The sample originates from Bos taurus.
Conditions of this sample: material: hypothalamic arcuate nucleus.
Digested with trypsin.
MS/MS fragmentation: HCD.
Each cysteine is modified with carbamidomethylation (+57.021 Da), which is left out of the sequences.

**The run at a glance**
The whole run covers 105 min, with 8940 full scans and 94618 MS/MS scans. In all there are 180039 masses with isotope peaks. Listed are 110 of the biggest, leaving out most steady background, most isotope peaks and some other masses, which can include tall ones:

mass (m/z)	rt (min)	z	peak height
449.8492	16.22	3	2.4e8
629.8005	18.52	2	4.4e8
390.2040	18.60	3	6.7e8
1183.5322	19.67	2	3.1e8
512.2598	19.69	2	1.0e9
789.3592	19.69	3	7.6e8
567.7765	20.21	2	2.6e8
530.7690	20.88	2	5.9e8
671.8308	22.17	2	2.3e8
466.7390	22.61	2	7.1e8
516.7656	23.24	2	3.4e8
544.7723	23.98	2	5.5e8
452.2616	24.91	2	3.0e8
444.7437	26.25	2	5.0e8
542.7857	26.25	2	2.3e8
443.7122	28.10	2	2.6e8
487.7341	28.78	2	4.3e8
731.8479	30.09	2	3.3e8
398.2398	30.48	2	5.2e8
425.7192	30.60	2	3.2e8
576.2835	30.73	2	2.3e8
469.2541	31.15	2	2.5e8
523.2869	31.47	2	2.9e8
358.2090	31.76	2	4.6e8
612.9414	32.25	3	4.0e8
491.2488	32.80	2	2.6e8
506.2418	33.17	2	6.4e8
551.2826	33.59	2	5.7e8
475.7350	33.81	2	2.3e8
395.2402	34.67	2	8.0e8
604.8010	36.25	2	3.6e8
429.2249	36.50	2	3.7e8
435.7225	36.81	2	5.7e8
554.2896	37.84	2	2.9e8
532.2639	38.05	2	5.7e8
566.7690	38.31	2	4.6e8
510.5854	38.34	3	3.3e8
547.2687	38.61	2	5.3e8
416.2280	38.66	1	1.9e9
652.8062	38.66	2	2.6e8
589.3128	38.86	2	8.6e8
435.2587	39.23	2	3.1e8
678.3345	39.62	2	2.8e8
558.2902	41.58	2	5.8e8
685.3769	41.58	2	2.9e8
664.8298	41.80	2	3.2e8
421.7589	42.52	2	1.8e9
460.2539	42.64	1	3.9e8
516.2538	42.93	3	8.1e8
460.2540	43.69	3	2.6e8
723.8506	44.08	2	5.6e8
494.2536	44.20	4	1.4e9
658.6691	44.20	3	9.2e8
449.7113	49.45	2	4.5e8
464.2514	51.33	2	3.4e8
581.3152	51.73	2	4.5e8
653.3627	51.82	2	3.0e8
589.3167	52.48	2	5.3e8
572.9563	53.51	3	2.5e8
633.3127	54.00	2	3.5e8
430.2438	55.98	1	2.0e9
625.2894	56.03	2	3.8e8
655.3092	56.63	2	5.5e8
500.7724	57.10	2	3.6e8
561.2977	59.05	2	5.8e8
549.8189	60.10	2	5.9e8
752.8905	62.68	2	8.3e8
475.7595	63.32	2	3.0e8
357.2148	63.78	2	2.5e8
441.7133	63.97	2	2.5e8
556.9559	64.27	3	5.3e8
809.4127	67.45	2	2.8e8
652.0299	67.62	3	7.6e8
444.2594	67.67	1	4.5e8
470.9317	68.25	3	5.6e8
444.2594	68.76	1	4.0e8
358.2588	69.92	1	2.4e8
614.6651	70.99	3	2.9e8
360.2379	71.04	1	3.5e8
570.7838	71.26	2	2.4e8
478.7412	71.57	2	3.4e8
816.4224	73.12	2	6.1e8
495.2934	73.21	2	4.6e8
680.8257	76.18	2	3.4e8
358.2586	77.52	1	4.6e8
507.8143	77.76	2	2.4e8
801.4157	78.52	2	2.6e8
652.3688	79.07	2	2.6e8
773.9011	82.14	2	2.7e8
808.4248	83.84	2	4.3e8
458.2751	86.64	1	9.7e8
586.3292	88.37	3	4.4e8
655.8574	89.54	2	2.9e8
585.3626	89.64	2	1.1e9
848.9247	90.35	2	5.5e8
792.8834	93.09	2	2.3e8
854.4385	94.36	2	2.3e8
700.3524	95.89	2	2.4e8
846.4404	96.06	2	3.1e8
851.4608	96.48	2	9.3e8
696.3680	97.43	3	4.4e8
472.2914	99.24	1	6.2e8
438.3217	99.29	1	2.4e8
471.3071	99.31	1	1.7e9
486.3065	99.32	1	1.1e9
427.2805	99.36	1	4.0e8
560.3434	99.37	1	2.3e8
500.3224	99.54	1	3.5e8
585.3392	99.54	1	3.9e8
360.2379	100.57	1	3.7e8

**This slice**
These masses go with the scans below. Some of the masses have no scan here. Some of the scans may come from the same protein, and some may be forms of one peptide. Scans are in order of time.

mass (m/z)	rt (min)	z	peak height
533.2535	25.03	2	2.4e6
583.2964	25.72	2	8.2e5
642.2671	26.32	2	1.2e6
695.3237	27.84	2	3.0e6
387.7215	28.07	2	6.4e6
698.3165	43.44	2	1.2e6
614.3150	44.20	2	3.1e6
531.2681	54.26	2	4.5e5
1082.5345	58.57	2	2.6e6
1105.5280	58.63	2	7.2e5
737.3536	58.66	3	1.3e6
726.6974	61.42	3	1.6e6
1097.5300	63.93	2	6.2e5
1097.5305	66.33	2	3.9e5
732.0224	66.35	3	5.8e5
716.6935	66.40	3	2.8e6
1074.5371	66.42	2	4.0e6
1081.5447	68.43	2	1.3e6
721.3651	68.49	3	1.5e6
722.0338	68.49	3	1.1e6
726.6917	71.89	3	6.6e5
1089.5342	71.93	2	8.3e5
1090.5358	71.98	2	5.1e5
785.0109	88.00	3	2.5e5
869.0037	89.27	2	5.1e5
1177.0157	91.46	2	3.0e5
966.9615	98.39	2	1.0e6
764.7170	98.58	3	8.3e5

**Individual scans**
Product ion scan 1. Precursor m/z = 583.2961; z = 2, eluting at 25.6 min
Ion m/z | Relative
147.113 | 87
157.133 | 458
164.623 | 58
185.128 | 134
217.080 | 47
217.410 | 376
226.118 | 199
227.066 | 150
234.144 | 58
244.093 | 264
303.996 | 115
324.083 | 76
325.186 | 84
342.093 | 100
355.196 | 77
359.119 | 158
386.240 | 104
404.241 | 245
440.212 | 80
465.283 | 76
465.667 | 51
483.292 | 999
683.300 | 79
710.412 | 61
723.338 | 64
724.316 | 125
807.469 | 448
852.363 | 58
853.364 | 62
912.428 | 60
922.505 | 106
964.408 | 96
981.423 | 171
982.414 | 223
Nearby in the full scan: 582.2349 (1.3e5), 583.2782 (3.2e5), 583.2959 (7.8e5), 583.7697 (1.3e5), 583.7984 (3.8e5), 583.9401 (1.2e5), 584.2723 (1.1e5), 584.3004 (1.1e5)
Call: DQDPQVPPAAK 0.99
Source protein: Microtubule associated protein 6 (MAP6, E1B919)
Marked peaks:
y1	147.113
y4	386.240
y5	483.292
y7	710.412
y8	807.469
y8^2	404.241
y9	922.505
b2	244.093
b3	359.119
b6	683.300
b2-17	227.066
b3-17	342.093
internal-PQ	226.118
internal-PQV	325.186
internal-DPQV	440.212

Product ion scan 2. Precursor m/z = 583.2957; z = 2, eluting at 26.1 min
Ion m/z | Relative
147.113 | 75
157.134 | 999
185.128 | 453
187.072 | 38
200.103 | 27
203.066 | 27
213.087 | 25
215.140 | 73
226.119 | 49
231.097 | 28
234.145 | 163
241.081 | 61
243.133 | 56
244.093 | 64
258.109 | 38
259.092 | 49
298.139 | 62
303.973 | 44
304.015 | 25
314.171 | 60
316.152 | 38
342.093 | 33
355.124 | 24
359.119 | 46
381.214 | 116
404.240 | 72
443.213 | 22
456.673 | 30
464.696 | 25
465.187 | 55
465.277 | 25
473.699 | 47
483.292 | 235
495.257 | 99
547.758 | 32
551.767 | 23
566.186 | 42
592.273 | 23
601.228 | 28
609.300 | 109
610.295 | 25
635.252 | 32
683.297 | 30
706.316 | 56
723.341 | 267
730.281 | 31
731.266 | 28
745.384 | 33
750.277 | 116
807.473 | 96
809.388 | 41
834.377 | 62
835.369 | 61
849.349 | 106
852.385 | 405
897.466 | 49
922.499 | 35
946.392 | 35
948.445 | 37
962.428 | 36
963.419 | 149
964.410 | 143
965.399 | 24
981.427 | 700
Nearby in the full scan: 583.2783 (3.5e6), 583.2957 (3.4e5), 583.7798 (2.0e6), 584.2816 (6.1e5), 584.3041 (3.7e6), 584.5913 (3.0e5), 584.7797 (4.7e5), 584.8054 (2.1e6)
The same precursor as scan 1. Recurring here: that scan's b2, b3, b6, y1, y5, y8, y8^2 and y9.
Call: DQDPQVPPAAK 0.90
Source protein: Microtubule associated protein 6 (MAP6, E1B919)
Marked peaks:
y1	147.113
y5	483.292
y8	807.473
y8^2	404.240
y9	922.499
b2	244.093
b3	359.119
b6	683.297
b9	948.445
b3-17	342.093

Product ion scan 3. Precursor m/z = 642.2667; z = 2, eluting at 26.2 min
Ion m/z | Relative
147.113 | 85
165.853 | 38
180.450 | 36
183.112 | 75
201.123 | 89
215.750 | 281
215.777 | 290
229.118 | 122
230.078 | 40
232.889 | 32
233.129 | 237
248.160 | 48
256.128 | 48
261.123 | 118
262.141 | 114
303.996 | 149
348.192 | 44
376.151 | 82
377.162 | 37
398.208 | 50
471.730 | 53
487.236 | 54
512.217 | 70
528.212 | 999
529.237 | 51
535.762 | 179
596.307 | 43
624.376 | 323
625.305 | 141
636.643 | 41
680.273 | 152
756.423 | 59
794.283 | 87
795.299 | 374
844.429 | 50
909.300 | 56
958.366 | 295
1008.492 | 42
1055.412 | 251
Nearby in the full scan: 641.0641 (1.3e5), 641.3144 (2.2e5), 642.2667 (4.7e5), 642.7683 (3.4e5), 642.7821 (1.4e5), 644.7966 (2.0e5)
Call: LDPYDSSEDDK 0.99
Source protein: Septin 4 (SEPT4, A1L524)
Marked peaks:
y1	147.113
y2	262.141
y3	377.162
y6	680.273
y7	795.299
y8	958.366
y9	1055.412
y9^2	528.212
b2	229.118
a2	201.123
internal-PY-28	233.129
internal-PY	261.123
internal-DPY	376.151

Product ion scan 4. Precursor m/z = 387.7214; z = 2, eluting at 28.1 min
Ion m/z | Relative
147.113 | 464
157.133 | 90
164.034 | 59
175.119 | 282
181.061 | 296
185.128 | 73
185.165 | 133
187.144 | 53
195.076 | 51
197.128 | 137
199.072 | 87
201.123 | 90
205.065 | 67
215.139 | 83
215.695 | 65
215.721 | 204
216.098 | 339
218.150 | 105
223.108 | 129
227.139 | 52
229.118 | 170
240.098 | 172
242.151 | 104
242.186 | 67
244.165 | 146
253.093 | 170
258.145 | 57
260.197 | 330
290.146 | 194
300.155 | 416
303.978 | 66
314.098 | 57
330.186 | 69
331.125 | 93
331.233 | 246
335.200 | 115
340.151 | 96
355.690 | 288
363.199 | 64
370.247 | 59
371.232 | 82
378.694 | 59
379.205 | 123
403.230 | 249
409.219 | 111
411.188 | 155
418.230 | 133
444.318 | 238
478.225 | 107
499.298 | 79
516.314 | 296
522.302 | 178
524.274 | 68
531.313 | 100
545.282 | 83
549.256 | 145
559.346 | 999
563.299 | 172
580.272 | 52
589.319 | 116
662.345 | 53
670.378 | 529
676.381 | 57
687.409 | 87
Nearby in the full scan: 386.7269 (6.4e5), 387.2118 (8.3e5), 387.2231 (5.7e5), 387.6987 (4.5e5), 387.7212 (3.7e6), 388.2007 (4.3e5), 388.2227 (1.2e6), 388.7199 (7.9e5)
Call: SQDLALK 0.99
Source protein: Septin 4 (SEPT4, A1L524)
Marked peaks:
y1	147.113
y2	260.197
y3	331.233
y4	444.318
y5	559.346
y6	687.409
b2	216.098
b3	331.125
y2-18	242.186
y6-17	670.378
y6-18^2	335.200
b2-17	199.072
b3-17	314.098
precursor-17^2	379.205
internal-DLA	300.155

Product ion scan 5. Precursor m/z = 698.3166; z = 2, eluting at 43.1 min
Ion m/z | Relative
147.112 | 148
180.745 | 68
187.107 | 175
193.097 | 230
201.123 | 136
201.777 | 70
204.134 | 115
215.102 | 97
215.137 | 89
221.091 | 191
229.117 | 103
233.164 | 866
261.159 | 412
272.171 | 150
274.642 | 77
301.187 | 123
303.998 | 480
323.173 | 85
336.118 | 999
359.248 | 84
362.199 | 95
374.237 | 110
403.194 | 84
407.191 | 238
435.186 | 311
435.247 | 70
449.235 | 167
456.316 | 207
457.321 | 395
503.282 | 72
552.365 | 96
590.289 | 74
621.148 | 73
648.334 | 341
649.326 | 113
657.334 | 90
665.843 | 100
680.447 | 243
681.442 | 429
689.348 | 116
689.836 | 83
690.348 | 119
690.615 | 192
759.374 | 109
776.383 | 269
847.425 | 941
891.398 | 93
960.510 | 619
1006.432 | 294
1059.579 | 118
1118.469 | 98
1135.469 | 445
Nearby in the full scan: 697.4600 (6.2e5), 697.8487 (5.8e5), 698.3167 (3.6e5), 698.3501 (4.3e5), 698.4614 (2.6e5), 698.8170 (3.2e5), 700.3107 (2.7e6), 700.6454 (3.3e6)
Call: FLEDSDDAELNK 0.99
Source protein: Septin 4 (SEPT4, A1L524)
Marked peaks:
y1	147.112
y3	374.237
y4	503.282
y6	689.348
y8	891.398
y9	1006.432
b2	261.159
b10	1135.469
a2	233.164
Probably mixed in: GYDVIAQAQSGTGK, 2+, precursor 697.85. Ions: y2 204.134, b2 221.091, b3 336.118, y4 362.199, b4 435.186, y5 449.235, y7 648.334, y8 776.383, y9 847.425, y10 960.510, y11 1059.579

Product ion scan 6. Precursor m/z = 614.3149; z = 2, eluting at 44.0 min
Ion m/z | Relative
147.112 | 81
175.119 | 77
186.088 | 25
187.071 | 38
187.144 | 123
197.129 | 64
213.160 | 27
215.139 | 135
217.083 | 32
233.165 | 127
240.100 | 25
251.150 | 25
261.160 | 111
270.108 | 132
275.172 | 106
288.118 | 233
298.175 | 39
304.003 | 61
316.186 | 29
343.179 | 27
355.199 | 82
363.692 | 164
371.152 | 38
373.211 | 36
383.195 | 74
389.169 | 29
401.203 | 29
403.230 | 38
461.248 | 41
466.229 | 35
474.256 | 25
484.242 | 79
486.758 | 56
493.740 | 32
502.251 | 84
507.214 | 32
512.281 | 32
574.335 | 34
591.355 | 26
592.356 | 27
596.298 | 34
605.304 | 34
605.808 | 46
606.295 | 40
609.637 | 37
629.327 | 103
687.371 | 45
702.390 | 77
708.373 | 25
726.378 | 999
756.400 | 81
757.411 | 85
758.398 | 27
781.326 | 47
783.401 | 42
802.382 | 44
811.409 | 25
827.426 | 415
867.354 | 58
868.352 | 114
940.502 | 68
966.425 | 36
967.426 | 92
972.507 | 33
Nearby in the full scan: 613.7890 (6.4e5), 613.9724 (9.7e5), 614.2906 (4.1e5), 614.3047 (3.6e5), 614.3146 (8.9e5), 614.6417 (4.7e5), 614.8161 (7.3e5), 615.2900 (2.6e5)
Call: ADTLTPPEVER 0.99
Source protein: Septin 4 (SEPT4, A1L524)
Marked peaks:
y1	175.119
y3	403.230
y5	629.327
y6	726.378
y6^2	363.692
y7	827.426
y8	940.502
b2	187.071
b3	288.118
b4	401.203
b5	502.251
y6-18	708.373
y9-18^2	512.281
b3-18	270.108
b4-18	383.195
b5-18	484.242
a4	373.211
a5	474.256
precursor-18^2	605.304
internal-TL-28	187.144
internal-TL-18	197.129
internal-TL	215.139
internal-DT	217.083
internal-TLT-18	298.175
internal-TLT	316.186
precursor-18^2 M+1	605.808

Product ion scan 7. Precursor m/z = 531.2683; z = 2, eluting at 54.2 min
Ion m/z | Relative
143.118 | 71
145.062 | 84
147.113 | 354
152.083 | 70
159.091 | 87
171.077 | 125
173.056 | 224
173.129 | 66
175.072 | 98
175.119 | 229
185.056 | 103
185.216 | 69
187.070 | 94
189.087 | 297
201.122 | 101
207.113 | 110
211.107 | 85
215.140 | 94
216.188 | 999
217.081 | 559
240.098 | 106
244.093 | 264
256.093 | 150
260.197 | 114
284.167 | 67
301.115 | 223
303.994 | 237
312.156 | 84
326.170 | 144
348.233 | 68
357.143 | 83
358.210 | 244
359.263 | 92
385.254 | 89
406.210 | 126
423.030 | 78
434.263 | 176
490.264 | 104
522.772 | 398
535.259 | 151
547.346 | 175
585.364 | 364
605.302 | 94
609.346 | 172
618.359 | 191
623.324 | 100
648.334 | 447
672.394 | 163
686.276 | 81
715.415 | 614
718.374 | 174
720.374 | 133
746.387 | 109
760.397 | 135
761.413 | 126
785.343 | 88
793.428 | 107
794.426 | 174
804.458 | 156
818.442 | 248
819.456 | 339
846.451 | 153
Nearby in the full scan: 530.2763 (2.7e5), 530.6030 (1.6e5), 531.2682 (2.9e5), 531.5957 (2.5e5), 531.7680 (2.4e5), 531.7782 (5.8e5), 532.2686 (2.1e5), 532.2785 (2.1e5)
Call: DGAGILECVK 0.99
Source protein: Mitochondrial outer membrane protein SLC25A46 (SLC25A46, A0AAA9SRY9)
Marked peaks:
y1	147.113
y3	406.210
y4	535.259
y5	648.334
y6	761.413
y7	818.442
b2	173.056
b3	244.093
b4	301.115
a2	145.062
Probably mixed in: QDFSPEVLK, 2+, precursor 531.78. Ions: y2 260.197, y3 359.263, y5 585.364, y6 672.394, y7 819.456

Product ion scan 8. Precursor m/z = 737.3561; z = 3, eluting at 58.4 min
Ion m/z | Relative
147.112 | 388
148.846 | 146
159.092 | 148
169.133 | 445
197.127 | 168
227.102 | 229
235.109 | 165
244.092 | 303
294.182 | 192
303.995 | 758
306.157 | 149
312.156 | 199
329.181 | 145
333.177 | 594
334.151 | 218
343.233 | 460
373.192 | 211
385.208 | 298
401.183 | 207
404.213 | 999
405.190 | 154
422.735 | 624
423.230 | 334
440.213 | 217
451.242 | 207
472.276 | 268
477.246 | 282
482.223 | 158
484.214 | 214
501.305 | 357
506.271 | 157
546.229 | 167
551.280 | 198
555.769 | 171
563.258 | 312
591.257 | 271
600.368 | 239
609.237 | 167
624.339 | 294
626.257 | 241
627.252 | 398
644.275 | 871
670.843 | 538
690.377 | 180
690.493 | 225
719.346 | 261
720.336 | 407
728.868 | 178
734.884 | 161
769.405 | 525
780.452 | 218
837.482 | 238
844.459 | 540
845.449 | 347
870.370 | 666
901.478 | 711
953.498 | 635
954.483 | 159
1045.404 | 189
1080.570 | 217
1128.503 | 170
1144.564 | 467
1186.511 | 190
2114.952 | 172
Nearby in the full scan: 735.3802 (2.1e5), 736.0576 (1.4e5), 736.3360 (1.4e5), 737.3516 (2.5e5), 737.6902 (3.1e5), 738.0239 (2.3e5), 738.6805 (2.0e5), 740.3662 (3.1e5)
Call: DQGPM(ox)VPEPVDQGPM(ox)VSAPVK 0.99
Source protein: Microtubule associated protein 6 (MAP6, E1B919)
Marked peaks:
y1	147.112
y3	343.233
y5	501.305
y6	600.368
y8	844.459
y8^2	422.735
y9	901.478
y9^2	451.242
y11	1144.564
y13^2	670.843
b2	244.092
b6	644.275
b8	870.370
y9-64	837.482
y10-18^2	506.271
y11-64	1080.570
b6-18	626.257
b6-17	627.252
internal-PVD	312.156
internal-GPM(ox)V	401.183
internal-PVDQ	440.213

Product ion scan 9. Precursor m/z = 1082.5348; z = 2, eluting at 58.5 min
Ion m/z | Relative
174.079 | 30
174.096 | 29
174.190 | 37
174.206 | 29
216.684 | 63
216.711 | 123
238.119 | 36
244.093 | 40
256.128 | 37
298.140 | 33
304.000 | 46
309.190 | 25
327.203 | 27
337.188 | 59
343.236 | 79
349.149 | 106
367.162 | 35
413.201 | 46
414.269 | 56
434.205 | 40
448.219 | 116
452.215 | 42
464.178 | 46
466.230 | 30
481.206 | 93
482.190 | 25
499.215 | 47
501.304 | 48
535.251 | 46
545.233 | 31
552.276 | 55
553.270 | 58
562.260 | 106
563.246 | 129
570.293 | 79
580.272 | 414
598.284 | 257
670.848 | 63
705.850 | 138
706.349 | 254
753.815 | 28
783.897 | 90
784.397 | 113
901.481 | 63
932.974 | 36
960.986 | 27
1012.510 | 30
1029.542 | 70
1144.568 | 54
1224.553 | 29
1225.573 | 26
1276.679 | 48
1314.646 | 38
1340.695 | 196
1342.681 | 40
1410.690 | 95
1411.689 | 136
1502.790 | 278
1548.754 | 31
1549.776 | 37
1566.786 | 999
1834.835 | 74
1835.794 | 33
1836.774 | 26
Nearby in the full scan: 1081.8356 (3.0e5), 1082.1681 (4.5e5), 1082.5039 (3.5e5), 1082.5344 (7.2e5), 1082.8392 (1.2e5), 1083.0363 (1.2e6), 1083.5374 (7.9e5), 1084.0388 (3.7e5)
Call: DQGPTVPEPVDQGPM(ox)VSAPVK 0.99
Source protein: Microtubule associated protein 6 (MAP6, E1B919)
Marked peaks:
y3	343.236
y4	414.269
y5	501.304
y9	901.481
y10	1029.542
y11	1144.568
y13	1340.695
y13^2	670.848
y15	1566.786
y15^2	783.897
y19^2	960.986
b2	244.093
b5	499.215
b6	598.284
y10-17	1012.510
y15-64	1502.790
b5-18	481.206
b5-17	482.190
b6-18	580.272
a6	570.293
internal-GPT-18	238.119
internal-GPT	256.128
y15^2 M+1	784.397

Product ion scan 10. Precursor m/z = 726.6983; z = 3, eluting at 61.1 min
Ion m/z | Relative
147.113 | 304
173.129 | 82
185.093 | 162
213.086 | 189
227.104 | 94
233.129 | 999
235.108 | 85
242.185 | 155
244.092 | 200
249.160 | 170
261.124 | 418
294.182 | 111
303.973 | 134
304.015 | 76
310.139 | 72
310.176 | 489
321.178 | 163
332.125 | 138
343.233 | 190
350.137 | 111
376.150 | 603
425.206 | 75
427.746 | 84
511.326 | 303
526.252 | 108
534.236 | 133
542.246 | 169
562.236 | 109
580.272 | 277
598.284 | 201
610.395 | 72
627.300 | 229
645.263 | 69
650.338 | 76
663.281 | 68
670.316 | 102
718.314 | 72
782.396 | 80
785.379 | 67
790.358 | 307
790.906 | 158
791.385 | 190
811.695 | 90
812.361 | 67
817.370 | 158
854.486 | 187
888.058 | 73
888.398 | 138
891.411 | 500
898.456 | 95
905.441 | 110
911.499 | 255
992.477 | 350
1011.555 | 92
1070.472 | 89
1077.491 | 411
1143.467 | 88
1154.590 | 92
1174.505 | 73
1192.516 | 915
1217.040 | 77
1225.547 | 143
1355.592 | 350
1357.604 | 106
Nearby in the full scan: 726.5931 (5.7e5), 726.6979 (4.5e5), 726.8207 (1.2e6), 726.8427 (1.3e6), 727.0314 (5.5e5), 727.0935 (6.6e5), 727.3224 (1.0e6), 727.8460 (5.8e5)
Call: DQGPTVPETVDQGPM(ox)VPAPVK 0.90
Source protein: Microtubule associated protein 6 (MAP6, E1B919)
Marked peaks:
y1	147.113
y3	343.233
y5	511.326
y6	610.395
y8	854.486
y8^2	427.746
y9	911.499
y11	1154.590
y15^2	790.906
b2	244.092
b6	598.284
y15-17^2	782.396
b6-18	580.272

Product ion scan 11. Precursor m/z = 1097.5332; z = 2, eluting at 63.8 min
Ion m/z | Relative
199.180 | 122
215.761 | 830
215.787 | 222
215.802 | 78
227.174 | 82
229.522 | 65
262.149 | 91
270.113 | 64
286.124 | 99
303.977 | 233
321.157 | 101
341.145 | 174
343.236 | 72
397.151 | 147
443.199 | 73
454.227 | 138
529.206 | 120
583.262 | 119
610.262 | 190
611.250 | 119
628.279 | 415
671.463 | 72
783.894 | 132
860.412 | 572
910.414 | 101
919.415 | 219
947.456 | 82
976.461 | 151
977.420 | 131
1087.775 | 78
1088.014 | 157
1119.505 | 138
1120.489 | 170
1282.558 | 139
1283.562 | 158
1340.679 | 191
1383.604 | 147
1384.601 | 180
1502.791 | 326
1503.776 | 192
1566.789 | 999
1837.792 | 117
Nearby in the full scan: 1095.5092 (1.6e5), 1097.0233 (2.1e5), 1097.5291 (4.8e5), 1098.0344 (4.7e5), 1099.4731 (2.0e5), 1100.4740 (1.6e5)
Call: DQGPMVPEPVDQGPM(ox)VSAPVK 0.60; anything else 0.40
Source protein: Microtubule associated protein 6 (MAP6, E1B919), if the peptide is right
Marked peaks:
y3	343.236
y13	1340.679
y15	1566.789
y15^2	783.894
b5	529.206
b6	628.279
y15-64	1502.791
b6-18	610.262
b6-17	611.250
internal-GPM	286.124

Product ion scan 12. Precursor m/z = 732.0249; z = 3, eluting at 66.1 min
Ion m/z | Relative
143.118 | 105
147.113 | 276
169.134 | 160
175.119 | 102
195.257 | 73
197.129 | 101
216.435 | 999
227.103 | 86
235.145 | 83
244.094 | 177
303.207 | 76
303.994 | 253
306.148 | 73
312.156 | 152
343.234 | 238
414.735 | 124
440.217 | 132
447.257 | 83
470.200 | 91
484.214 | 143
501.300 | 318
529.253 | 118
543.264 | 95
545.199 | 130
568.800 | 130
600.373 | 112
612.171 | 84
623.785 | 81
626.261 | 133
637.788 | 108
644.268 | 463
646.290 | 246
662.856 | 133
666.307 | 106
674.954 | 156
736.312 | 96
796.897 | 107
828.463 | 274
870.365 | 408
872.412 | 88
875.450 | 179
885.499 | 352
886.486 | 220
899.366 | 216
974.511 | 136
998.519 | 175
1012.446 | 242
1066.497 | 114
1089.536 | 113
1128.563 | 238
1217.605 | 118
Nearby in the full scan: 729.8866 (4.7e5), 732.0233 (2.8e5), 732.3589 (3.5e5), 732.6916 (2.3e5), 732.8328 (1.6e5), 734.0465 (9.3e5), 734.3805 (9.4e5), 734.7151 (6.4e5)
Against scan 8, the neutral mass is about 15.99 Da lighter. Recurring here: scan 8's b2, b6, b8, y1, y3, y5 and y6. Shifted by that mass, divided by the ion's charge: that scan's y8 to 828.463, y8^2 to 414.735, y9 to 885.499, y11 to 1128.563, y13^2 to 662.856.
Call: DQGPM(ox)VPEPVDQGPMVSAPVK 0.99
Source protein: Microtubule associated protein 6 (MAP6, E1B919)
Marked peaks:
y1	147.113
y3	343.234
y5	501.300
y6	600.373
y8	828.463
y8^2	414.735
y9	885.499
y11	1128.563
y13^2	662.856
b2	244.094
b5	545.199
b6	644.268
b8	870.365
b10	1066.497
b6-18	626.261
internal-PVD	312.156
internal-PEPVDQ	666.307

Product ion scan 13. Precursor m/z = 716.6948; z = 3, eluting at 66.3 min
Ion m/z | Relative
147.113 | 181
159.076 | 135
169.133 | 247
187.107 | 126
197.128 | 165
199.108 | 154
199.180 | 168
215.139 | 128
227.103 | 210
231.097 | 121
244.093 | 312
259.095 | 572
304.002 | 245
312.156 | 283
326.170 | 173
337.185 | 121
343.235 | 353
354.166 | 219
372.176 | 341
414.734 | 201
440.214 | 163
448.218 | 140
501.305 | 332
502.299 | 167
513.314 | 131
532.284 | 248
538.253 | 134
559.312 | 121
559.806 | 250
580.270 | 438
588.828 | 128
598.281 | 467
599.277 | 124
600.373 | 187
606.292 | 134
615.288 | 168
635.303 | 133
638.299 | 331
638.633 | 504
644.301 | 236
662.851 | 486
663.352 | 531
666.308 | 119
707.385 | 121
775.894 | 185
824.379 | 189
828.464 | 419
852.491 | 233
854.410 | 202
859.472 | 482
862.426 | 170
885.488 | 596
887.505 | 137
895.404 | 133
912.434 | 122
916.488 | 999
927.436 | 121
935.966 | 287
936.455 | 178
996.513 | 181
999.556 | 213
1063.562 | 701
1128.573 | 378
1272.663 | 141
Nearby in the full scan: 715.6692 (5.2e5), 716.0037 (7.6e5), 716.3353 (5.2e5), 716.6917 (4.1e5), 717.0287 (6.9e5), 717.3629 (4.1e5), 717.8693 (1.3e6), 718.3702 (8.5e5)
Relative to scan 9, this peptide measures about 15.99 Da lighter. The peaks in common include scan 9's b2, b6, y3 and y5. Moved by the same mass, divided by the ion's charge: that scan's y9 to 885.488, y11 to 1128.573, y13^2 to 662.851, y15^2 to 775.894.
Call: DQGPTVPEPVDQGPMVSAPVK 0.99
Source protein: Microtubule associated protein 6 (MAP6, E1B919)
Marked peaks:
y1	147.113
y3	343.235
y5	501.305
y6	600.373
y8	828.464
y8^2	414.734
y9	885.488
y11	1128.573
y13^2	662.851
y15^2	775.894
b2	244.093
b6	598.281
b8	824.379
y10-17	996.513
b6-18	580.270
internal-PVD	312.156
internal-VPE	326.170
internal-PVDQ	440.214
internal-PEPVD	538.253
internal-PEPVDQ	666.308
y13^2 M+1	663.352

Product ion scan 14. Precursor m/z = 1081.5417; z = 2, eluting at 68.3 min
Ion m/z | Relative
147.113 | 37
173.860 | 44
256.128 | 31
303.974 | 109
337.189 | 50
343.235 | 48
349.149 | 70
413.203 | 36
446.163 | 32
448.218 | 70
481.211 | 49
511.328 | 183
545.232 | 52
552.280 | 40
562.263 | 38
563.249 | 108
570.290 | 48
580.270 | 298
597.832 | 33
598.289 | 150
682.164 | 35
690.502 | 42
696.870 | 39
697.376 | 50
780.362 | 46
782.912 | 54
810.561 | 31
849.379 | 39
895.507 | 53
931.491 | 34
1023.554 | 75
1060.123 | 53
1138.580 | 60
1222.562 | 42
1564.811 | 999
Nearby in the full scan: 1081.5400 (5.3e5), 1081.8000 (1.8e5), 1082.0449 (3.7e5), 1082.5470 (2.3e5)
Compared with scan 10, this peptide measures about 16.00 Da lighter. Recurring here: that scan's b6, y1, y3 and y5. Moved by the same mass, divided by the ion's charge: scan 10's y9 to 895.507, y11 to 1138.580, y15^2 to 782.912.
Call: DQGPTVPETVDQGPMVPAPVK 0.90
Source protein: Microtubule associated protein 6 (MAP6, E1B919)
Marked peaks:
y1	147.113
y3	343.235
y5	511.328
y9	895.507
y10	1023.554
y11	1138.580
y15	1564.811
y15^2	782.912
y18^2	931.491
b6	598.289
b5-18	481.211
b6-18	580.270
a6	570.290
internal-GPT	256.128

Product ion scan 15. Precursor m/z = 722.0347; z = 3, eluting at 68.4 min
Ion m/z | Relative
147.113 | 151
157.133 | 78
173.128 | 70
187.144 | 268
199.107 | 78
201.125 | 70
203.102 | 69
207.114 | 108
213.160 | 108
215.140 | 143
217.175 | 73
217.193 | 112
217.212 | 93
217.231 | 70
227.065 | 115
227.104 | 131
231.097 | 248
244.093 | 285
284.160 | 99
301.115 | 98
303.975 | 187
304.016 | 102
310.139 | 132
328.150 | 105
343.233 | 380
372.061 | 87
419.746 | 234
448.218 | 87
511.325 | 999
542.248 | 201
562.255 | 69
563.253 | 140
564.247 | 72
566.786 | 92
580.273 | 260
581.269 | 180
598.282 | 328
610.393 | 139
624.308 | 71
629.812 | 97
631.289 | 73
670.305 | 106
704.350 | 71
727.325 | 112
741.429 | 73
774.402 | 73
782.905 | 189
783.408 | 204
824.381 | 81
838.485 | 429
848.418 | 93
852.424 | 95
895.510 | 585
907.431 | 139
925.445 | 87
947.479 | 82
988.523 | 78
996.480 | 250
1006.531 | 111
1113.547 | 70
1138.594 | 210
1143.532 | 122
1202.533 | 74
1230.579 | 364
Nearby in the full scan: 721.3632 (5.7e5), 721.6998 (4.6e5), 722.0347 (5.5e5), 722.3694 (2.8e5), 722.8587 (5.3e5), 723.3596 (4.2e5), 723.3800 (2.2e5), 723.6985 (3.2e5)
Call: DQGPTVPETVDQGPMVPAPVK via the M+2 peak 0.99
Source protein: Microtubule associated protein 6 (MAP6, E1B919)
Marked peaks:
y1	147.113
y3	343.233
y5	511.325
y6	610.393
y7	741.429
y8	838.485
y8^2	419.746
y9	895.510
y11	1138.594
y15^2	782.905
b2	244.093
b3	301.115
b6	598.282
b8	824.381
y10-17	1006.531
b2-17	227.065
b6-18	580.273
internal-TV-28	173.128
internal-PT	199.107
internal-TV	201.125
internal-ET-28	203.102
internal-PE	227.104
internal-ET	231.097
internal-PET-18	310.139
internal-PET	328.150
internal-PETVD	542.248
internal-PETVDQ	670.305
y15^2 M+1	783.408

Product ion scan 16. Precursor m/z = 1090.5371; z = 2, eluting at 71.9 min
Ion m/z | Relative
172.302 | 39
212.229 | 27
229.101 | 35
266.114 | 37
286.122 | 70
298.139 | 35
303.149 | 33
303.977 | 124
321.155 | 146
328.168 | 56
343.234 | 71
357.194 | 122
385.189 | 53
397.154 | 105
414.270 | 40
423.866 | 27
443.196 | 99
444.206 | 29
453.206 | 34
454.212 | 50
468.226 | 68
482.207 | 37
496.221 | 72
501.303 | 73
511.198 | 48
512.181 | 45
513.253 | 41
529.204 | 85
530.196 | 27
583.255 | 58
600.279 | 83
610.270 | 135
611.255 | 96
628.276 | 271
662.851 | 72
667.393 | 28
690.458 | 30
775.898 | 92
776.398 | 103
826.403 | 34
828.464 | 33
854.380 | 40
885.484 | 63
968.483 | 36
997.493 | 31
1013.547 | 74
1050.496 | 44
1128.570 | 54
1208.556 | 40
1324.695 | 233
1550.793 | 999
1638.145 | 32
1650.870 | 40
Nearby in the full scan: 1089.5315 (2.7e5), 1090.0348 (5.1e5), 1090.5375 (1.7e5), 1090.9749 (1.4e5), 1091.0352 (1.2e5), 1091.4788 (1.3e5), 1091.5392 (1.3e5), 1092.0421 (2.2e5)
Call: DQGPMVPEPVDQGPMVSAPVK via the M+2 peak 0.99
Source protein: Microtubule associated protein 6 (MAP6, E1B919)
Marked peaks:
y3	343.234
y4	414.270
y5	501.303
y8	828.464
y9	885.484
y10	1013.547
y11	1128.570
y13	1324.695
y13^2	662.851
y15	1550.793
y15^2	775.898
b5	529.204
b6	628.276
b8	854.380
b10	1050.496
b5-18	511.198
b5-17	512.181
b6-18	610.270
b6-17	611.255
a6	600.279
internal-PM	229.101
internal-GPM	286.122
internal-PMV	328.168
internal-GPMV	385.189
y15^2 M+1	776.398

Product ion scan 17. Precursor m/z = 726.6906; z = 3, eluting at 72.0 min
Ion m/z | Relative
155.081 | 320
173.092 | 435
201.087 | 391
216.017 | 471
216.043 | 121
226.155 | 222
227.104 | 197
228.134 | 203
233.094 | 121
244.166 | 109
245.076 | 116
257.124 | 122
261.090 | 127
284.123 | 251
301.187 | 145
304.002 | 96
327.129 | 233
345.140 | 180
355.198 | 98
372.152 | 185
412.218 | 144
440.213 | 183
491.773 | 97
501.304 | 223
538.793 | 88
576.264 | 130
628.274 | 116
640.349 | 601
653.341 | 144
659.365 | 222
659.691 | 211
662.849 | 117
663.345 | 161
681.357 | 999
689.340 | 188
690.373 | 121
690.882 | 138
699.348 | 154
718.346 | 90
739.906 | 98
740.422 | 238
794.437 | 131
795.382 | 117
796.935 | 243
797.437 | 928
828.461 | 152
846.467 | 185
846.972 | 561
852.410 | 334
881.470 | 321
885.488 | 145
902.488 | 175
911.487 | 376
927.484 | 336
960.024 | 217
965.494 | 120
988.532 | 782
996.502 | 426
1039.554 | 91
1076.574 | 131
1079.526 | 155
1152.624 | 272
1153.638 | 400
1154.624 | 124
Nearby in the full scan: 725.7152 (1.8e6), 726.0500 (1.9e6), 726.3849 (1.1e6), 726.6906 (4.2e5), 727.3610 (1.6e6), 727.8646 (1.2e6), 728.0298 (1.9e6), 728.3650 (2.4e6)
Against scan 12, this peptide measures about 16.00 Da lighter. The peaks in common include scan 12's y5, y8, y9 and y13^2. Shifted by that mass: that scan's b6 to 628.274.
Call: DQGPMVPEPVDQGPMVSAPVK 0.90
Source protein: Microtubule associated protein 6 (MAP6, E1B919)
Marked peaks:
y5	501.304
y8	828.461
y9	885.488
y13^2	662.849
b6	628.274
y10-17	996.502
y13^2 M+1	663.345

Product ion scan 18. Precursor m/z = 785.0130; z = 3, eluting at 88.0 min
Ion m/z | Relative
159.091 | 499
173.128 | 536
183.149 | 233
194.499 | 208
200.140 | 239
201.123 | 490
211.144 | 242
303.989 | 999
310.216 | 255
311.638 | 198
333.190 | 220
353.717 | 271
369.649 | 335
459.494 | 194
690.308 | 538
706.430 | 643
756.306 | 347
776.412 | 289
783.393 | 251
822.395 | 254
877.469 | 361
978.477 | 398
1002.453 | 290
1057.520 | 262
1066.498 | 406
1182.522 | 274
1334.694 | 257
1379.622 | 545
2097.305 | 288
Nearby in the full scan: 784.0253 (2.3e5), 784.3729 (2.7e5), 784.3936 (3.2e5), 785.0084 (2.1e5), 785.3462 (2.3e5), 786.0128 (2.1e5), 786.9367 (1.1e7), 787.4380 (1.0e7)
Call: FM(ox)VQSM(ox)FAPTDTSDMEAVWK 0.60; anything else 0.40
Source protein: Vesicle-associated membrane protein-associated protein B (VAPB, A2VDZ9), if the peptide is right
Marked peaks:
y2	333.190
y9	1066.498
y12	1379.622
y12^2	690.308
b6	756.306
Imm-W	159.091

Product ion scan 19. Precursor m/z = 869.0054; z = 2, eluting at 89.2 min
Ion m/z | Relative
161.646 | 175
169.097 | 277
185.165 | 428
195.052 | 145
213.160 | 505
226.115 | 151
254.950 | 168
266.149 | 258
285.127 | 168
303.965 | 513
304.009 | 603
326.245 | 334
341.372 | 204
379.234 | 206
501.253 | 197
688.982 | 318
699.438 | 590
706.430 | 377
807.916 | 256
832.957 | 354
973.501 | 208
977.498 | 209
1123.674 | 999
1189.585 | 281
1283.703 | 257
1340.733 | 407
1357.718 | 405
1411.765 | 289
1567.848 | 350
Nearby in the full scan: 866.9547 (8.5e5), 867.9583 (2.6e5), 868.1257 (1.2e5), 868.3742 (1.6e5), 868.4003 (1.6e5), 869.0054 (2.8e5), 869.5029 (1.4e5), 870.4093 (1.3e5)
Call: IVLAGCPEVVGPTLLAK 0.90
Source protein: Trans-L-3-hydroxyproline dehydratase (L3HYPDH, Q3SX04)
Marked peaks:
y7	699.438
y11	1123.674
y12	1283.703
y13	1340.733
y14	1411.765
b2	213.160
b3	326.245
a2	185.165

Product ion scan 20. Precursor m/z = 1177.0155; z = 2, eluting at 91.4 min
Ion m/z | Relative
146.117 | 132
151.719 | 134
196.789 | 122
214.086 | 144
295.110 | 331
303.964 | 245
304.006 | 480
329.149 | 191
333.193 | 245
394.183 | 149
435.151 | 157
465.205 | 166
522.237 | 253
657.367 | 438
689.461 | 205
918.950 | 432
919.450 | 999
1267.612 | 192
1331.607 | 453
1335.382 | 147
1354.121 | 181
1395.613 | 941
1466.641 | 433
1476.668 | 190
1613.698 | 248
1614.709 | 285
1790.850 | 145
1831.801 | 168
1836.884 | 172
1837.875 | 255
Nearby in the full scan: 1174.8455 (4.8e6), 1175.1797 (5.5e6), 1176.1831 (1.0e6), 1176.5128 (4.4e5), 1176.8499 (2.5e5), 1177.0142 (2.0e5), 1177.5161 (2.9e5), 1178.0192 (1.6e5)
Call: FM(ox)VQSMFAPTDTSDM(ox)EAVWK 0.90
Source protein: Vesicle-associated membrane protein-associated protein B (VAPB, A2VDZ9)
Marked peaks:
y2	333.193
y12	1395.613
y13	1466.641
y14	1613.698
y16	1831.801
b2	295.110
b3	394.183
b4	522.237
y12-64	1331.607
y14 M+1	1614.709

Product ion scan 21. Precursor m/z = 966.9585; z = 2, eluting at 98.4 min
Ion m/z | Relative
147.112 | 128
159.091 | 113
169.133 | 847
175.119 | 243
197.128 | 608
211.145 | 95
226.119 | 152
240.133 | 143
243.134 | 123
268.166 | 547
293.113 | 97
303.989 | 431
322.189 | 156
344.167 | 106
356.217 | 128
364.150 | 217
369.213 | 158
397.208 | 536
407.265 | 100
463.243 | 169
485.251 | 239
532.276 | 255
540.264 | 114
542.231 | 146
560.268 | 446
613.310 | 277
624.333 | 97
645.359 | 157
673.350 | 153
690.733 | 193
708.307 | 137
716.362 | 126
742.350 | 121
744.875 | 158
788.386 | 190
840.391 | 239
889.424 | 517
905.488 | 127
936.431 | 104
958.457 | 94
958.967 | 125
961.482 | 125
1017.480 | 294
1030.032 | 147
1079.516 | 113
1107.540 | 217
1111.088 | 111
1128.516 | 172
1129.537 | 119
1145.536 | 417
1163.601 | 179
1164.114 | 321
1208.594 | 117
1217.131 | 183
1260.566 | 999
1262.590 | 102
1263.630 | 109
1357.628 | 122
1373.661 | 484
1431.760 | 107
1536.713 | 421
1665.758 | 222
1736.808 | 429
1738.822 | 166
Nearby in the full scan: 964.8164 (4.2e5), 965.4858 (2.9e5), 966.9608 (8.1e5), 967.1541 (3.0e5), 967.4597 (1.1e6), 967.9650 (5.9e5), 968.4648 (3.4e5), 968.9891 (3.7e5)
Call: PVAEYIDQQFEQYFR 0.99
Source protein: Septin 4 (SEPT4, A1L524)
Marked peaks:
y1	175.119
y2	322.189
y3	485.251
y4	613.310
y5	742.350
y6	889.424
y7	1017.480
y8	1145.536
y9	1260.566
y10	1373.661
y11	1536.713
y12	1665.758
y13	1736.808
b2	197.128
b3	268.166
b4	397.208
b5	560.268
b6	673.350
b7	788.386
y8-17	1128.516
a2	169.133
a4	369.213
a5	532.276
a6	645.359
internal-EY	293.113
internal-AEY	364.150

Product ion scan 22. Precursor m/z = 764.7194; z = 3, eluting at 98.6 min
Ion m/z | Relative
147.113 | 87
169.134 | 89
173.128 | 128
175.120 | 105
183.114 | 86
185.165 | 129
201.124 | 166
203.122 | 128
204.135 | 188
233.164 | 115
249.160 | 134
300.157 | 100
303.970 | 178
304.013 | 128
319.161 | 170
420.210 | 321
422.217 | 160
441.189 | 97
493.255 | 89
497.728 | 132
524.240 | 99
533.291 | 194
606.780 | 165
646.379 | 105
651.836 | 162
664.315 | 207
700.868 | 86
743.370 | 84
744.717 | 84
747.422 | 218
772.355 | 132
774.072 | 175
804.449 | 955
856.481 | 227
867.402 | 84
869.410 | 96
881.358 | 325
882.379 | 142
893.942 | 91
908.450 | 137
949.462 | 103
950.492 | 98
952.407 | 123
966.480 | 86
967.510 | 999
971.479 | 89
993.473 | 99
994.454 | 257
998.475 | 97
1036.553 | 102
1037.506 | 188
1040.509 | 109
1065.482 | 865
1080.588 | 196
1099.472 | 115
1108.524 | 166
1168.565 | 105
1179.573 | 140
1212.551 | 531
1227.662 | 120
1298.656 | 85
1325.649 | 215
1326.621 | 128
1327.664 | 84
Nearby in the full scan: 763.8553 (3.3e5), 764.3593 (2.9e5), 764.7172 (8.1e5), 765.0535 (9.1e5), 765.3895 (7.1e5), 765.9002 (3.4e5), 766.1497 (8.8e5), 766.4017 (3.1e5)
Call: ISHPDSEDLAFLYGTILTDGK 0.99
Source protein: Trans-L-3-hydroxyproline dehydratase (L3HYPDH, Q3SX04)
Marked peaks:
y1	147.113
y2	204.135
y3	319.161
y4	420.210
y5	533.291
y6	646.379
y7	747.422
y8	804.449
y9	967.510
y10	1080.588
y11	1227.662
b2	201.124
b8	881.358
b8^2	441.189
b9	994.454
b9^2	497.728
b10	1065.482
b11	1212.551
b11^2	606.780
b12	1325.649
y9-17	950.492
y19-18^2	1037.506
b2-18	183.114
b10-18^2	524.240
a2	173.128
internal-DLA	300.157

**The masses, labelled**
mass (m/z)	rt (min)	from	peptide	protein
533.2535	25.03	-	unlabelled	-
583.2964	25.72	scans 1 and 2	DQDPQVPPAAK	MAP6
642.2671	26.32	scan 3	LDPYDSSEDDK	SEPT4
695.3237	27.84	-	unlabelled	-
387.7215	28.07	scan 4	SQDLALK	SEPT4
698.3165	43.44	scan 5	FLEDSDDAELNK	SEPT4
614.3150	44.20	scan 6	ADTLTPPEVER	SEPT4
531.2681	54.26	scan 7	DGAGILECVK	SLC25A46
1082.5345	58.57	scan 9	DQGPTVPEPVDQGPM(ox)VSAPVK	MAP6
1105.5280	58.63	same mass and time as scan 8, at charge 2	DQGPM(ox)VPEPVDQGPM(ox)VSAPVK	MAP6
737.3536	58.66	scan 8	DQGPM(ox)VPEPVDQGPM(ox)VSAPVK	MAP6
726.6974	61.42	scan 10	DQGPTVPETVDQGPM(ox)VPAPVK	MAP6
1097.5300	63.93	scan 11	DQGPMVPEPVDQGPM(ox)VSAPVK (uncertain)	MAP6, if the peptide is right
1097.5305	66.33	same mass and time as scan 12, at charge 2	DQGPM(ox)VPEPVDQGPMVSAPVK	MAP6
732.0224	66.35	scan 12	DQGPM(ox)VPEPVDQGPMVSAPVK	MAP6
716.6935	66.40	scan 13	DQGPTVPEPVDQGPMVSAPVK	MAP6
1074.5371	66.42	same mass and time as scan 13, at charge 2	DQGPTVPEPVDQGPMVSAPVK	MAP6
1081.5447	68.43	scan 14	DQGPTVPETVDQGPMVPAPVK	MAP6
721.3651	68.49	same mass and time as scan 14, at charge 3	DQGPTVPETVDQGPMVPAPVK	MAP6
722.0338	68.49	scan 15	DQGPTVPETVDQGPMVPAPVK via the M+2 peak	MAP6
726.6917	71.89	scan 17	DQGPMVPEPVDQGPMVSAPVK	MAP6
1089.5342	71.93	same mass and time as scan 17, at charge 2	DQGPMVPEPVDQGPMVSAPVK	MAP6
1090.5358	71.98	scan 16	DQGPMVPEPVDQGPMVSAPVK via the M+2 peak	MAP6
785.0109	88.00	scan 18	FM(ox)VQSM(ox)FAPTDTSDMEAVWK (uncertain)	VAPB, if the peptide is right
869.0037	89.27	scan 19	IVLAGCPEVVGPTLLAK	L3HYPDH
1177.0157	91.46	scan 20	FM(ox)VQSMFAPTDTSDM(ox)EAVWK	VAPB
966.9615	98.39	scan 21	PVAEYIDQQFEQYFR	SEPT4
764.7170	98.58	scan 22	ISHPDSEDLAFLYGTILTDGK	L3HYPDH

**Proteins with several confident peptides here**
- Scans 1, 2, 8, 9, 10, 12, 13, 14, 15, 16 and 17: 4 peptides of Microtubule associated protein 6 (MAP6, E1B919). These scans cover residues 764-826 and 858-868 of its 912 residues. Scan 11 may belong here too.
- Scans 3, 4, 5, 6 and 21: 5 peptides of Septin 4 (SEPT4, A1L524). These scans cover residues 133-144, 220-230, 332-346, 399-409 and 441-447 of its 586 residues.
- Scans 19 and 22: 2 peptides of Trans-L-3-hydroxyproline dehydratase (L3HYPDH, Q3SX04). These scans cover residues 34-50 and 229-249 of its 354 residues.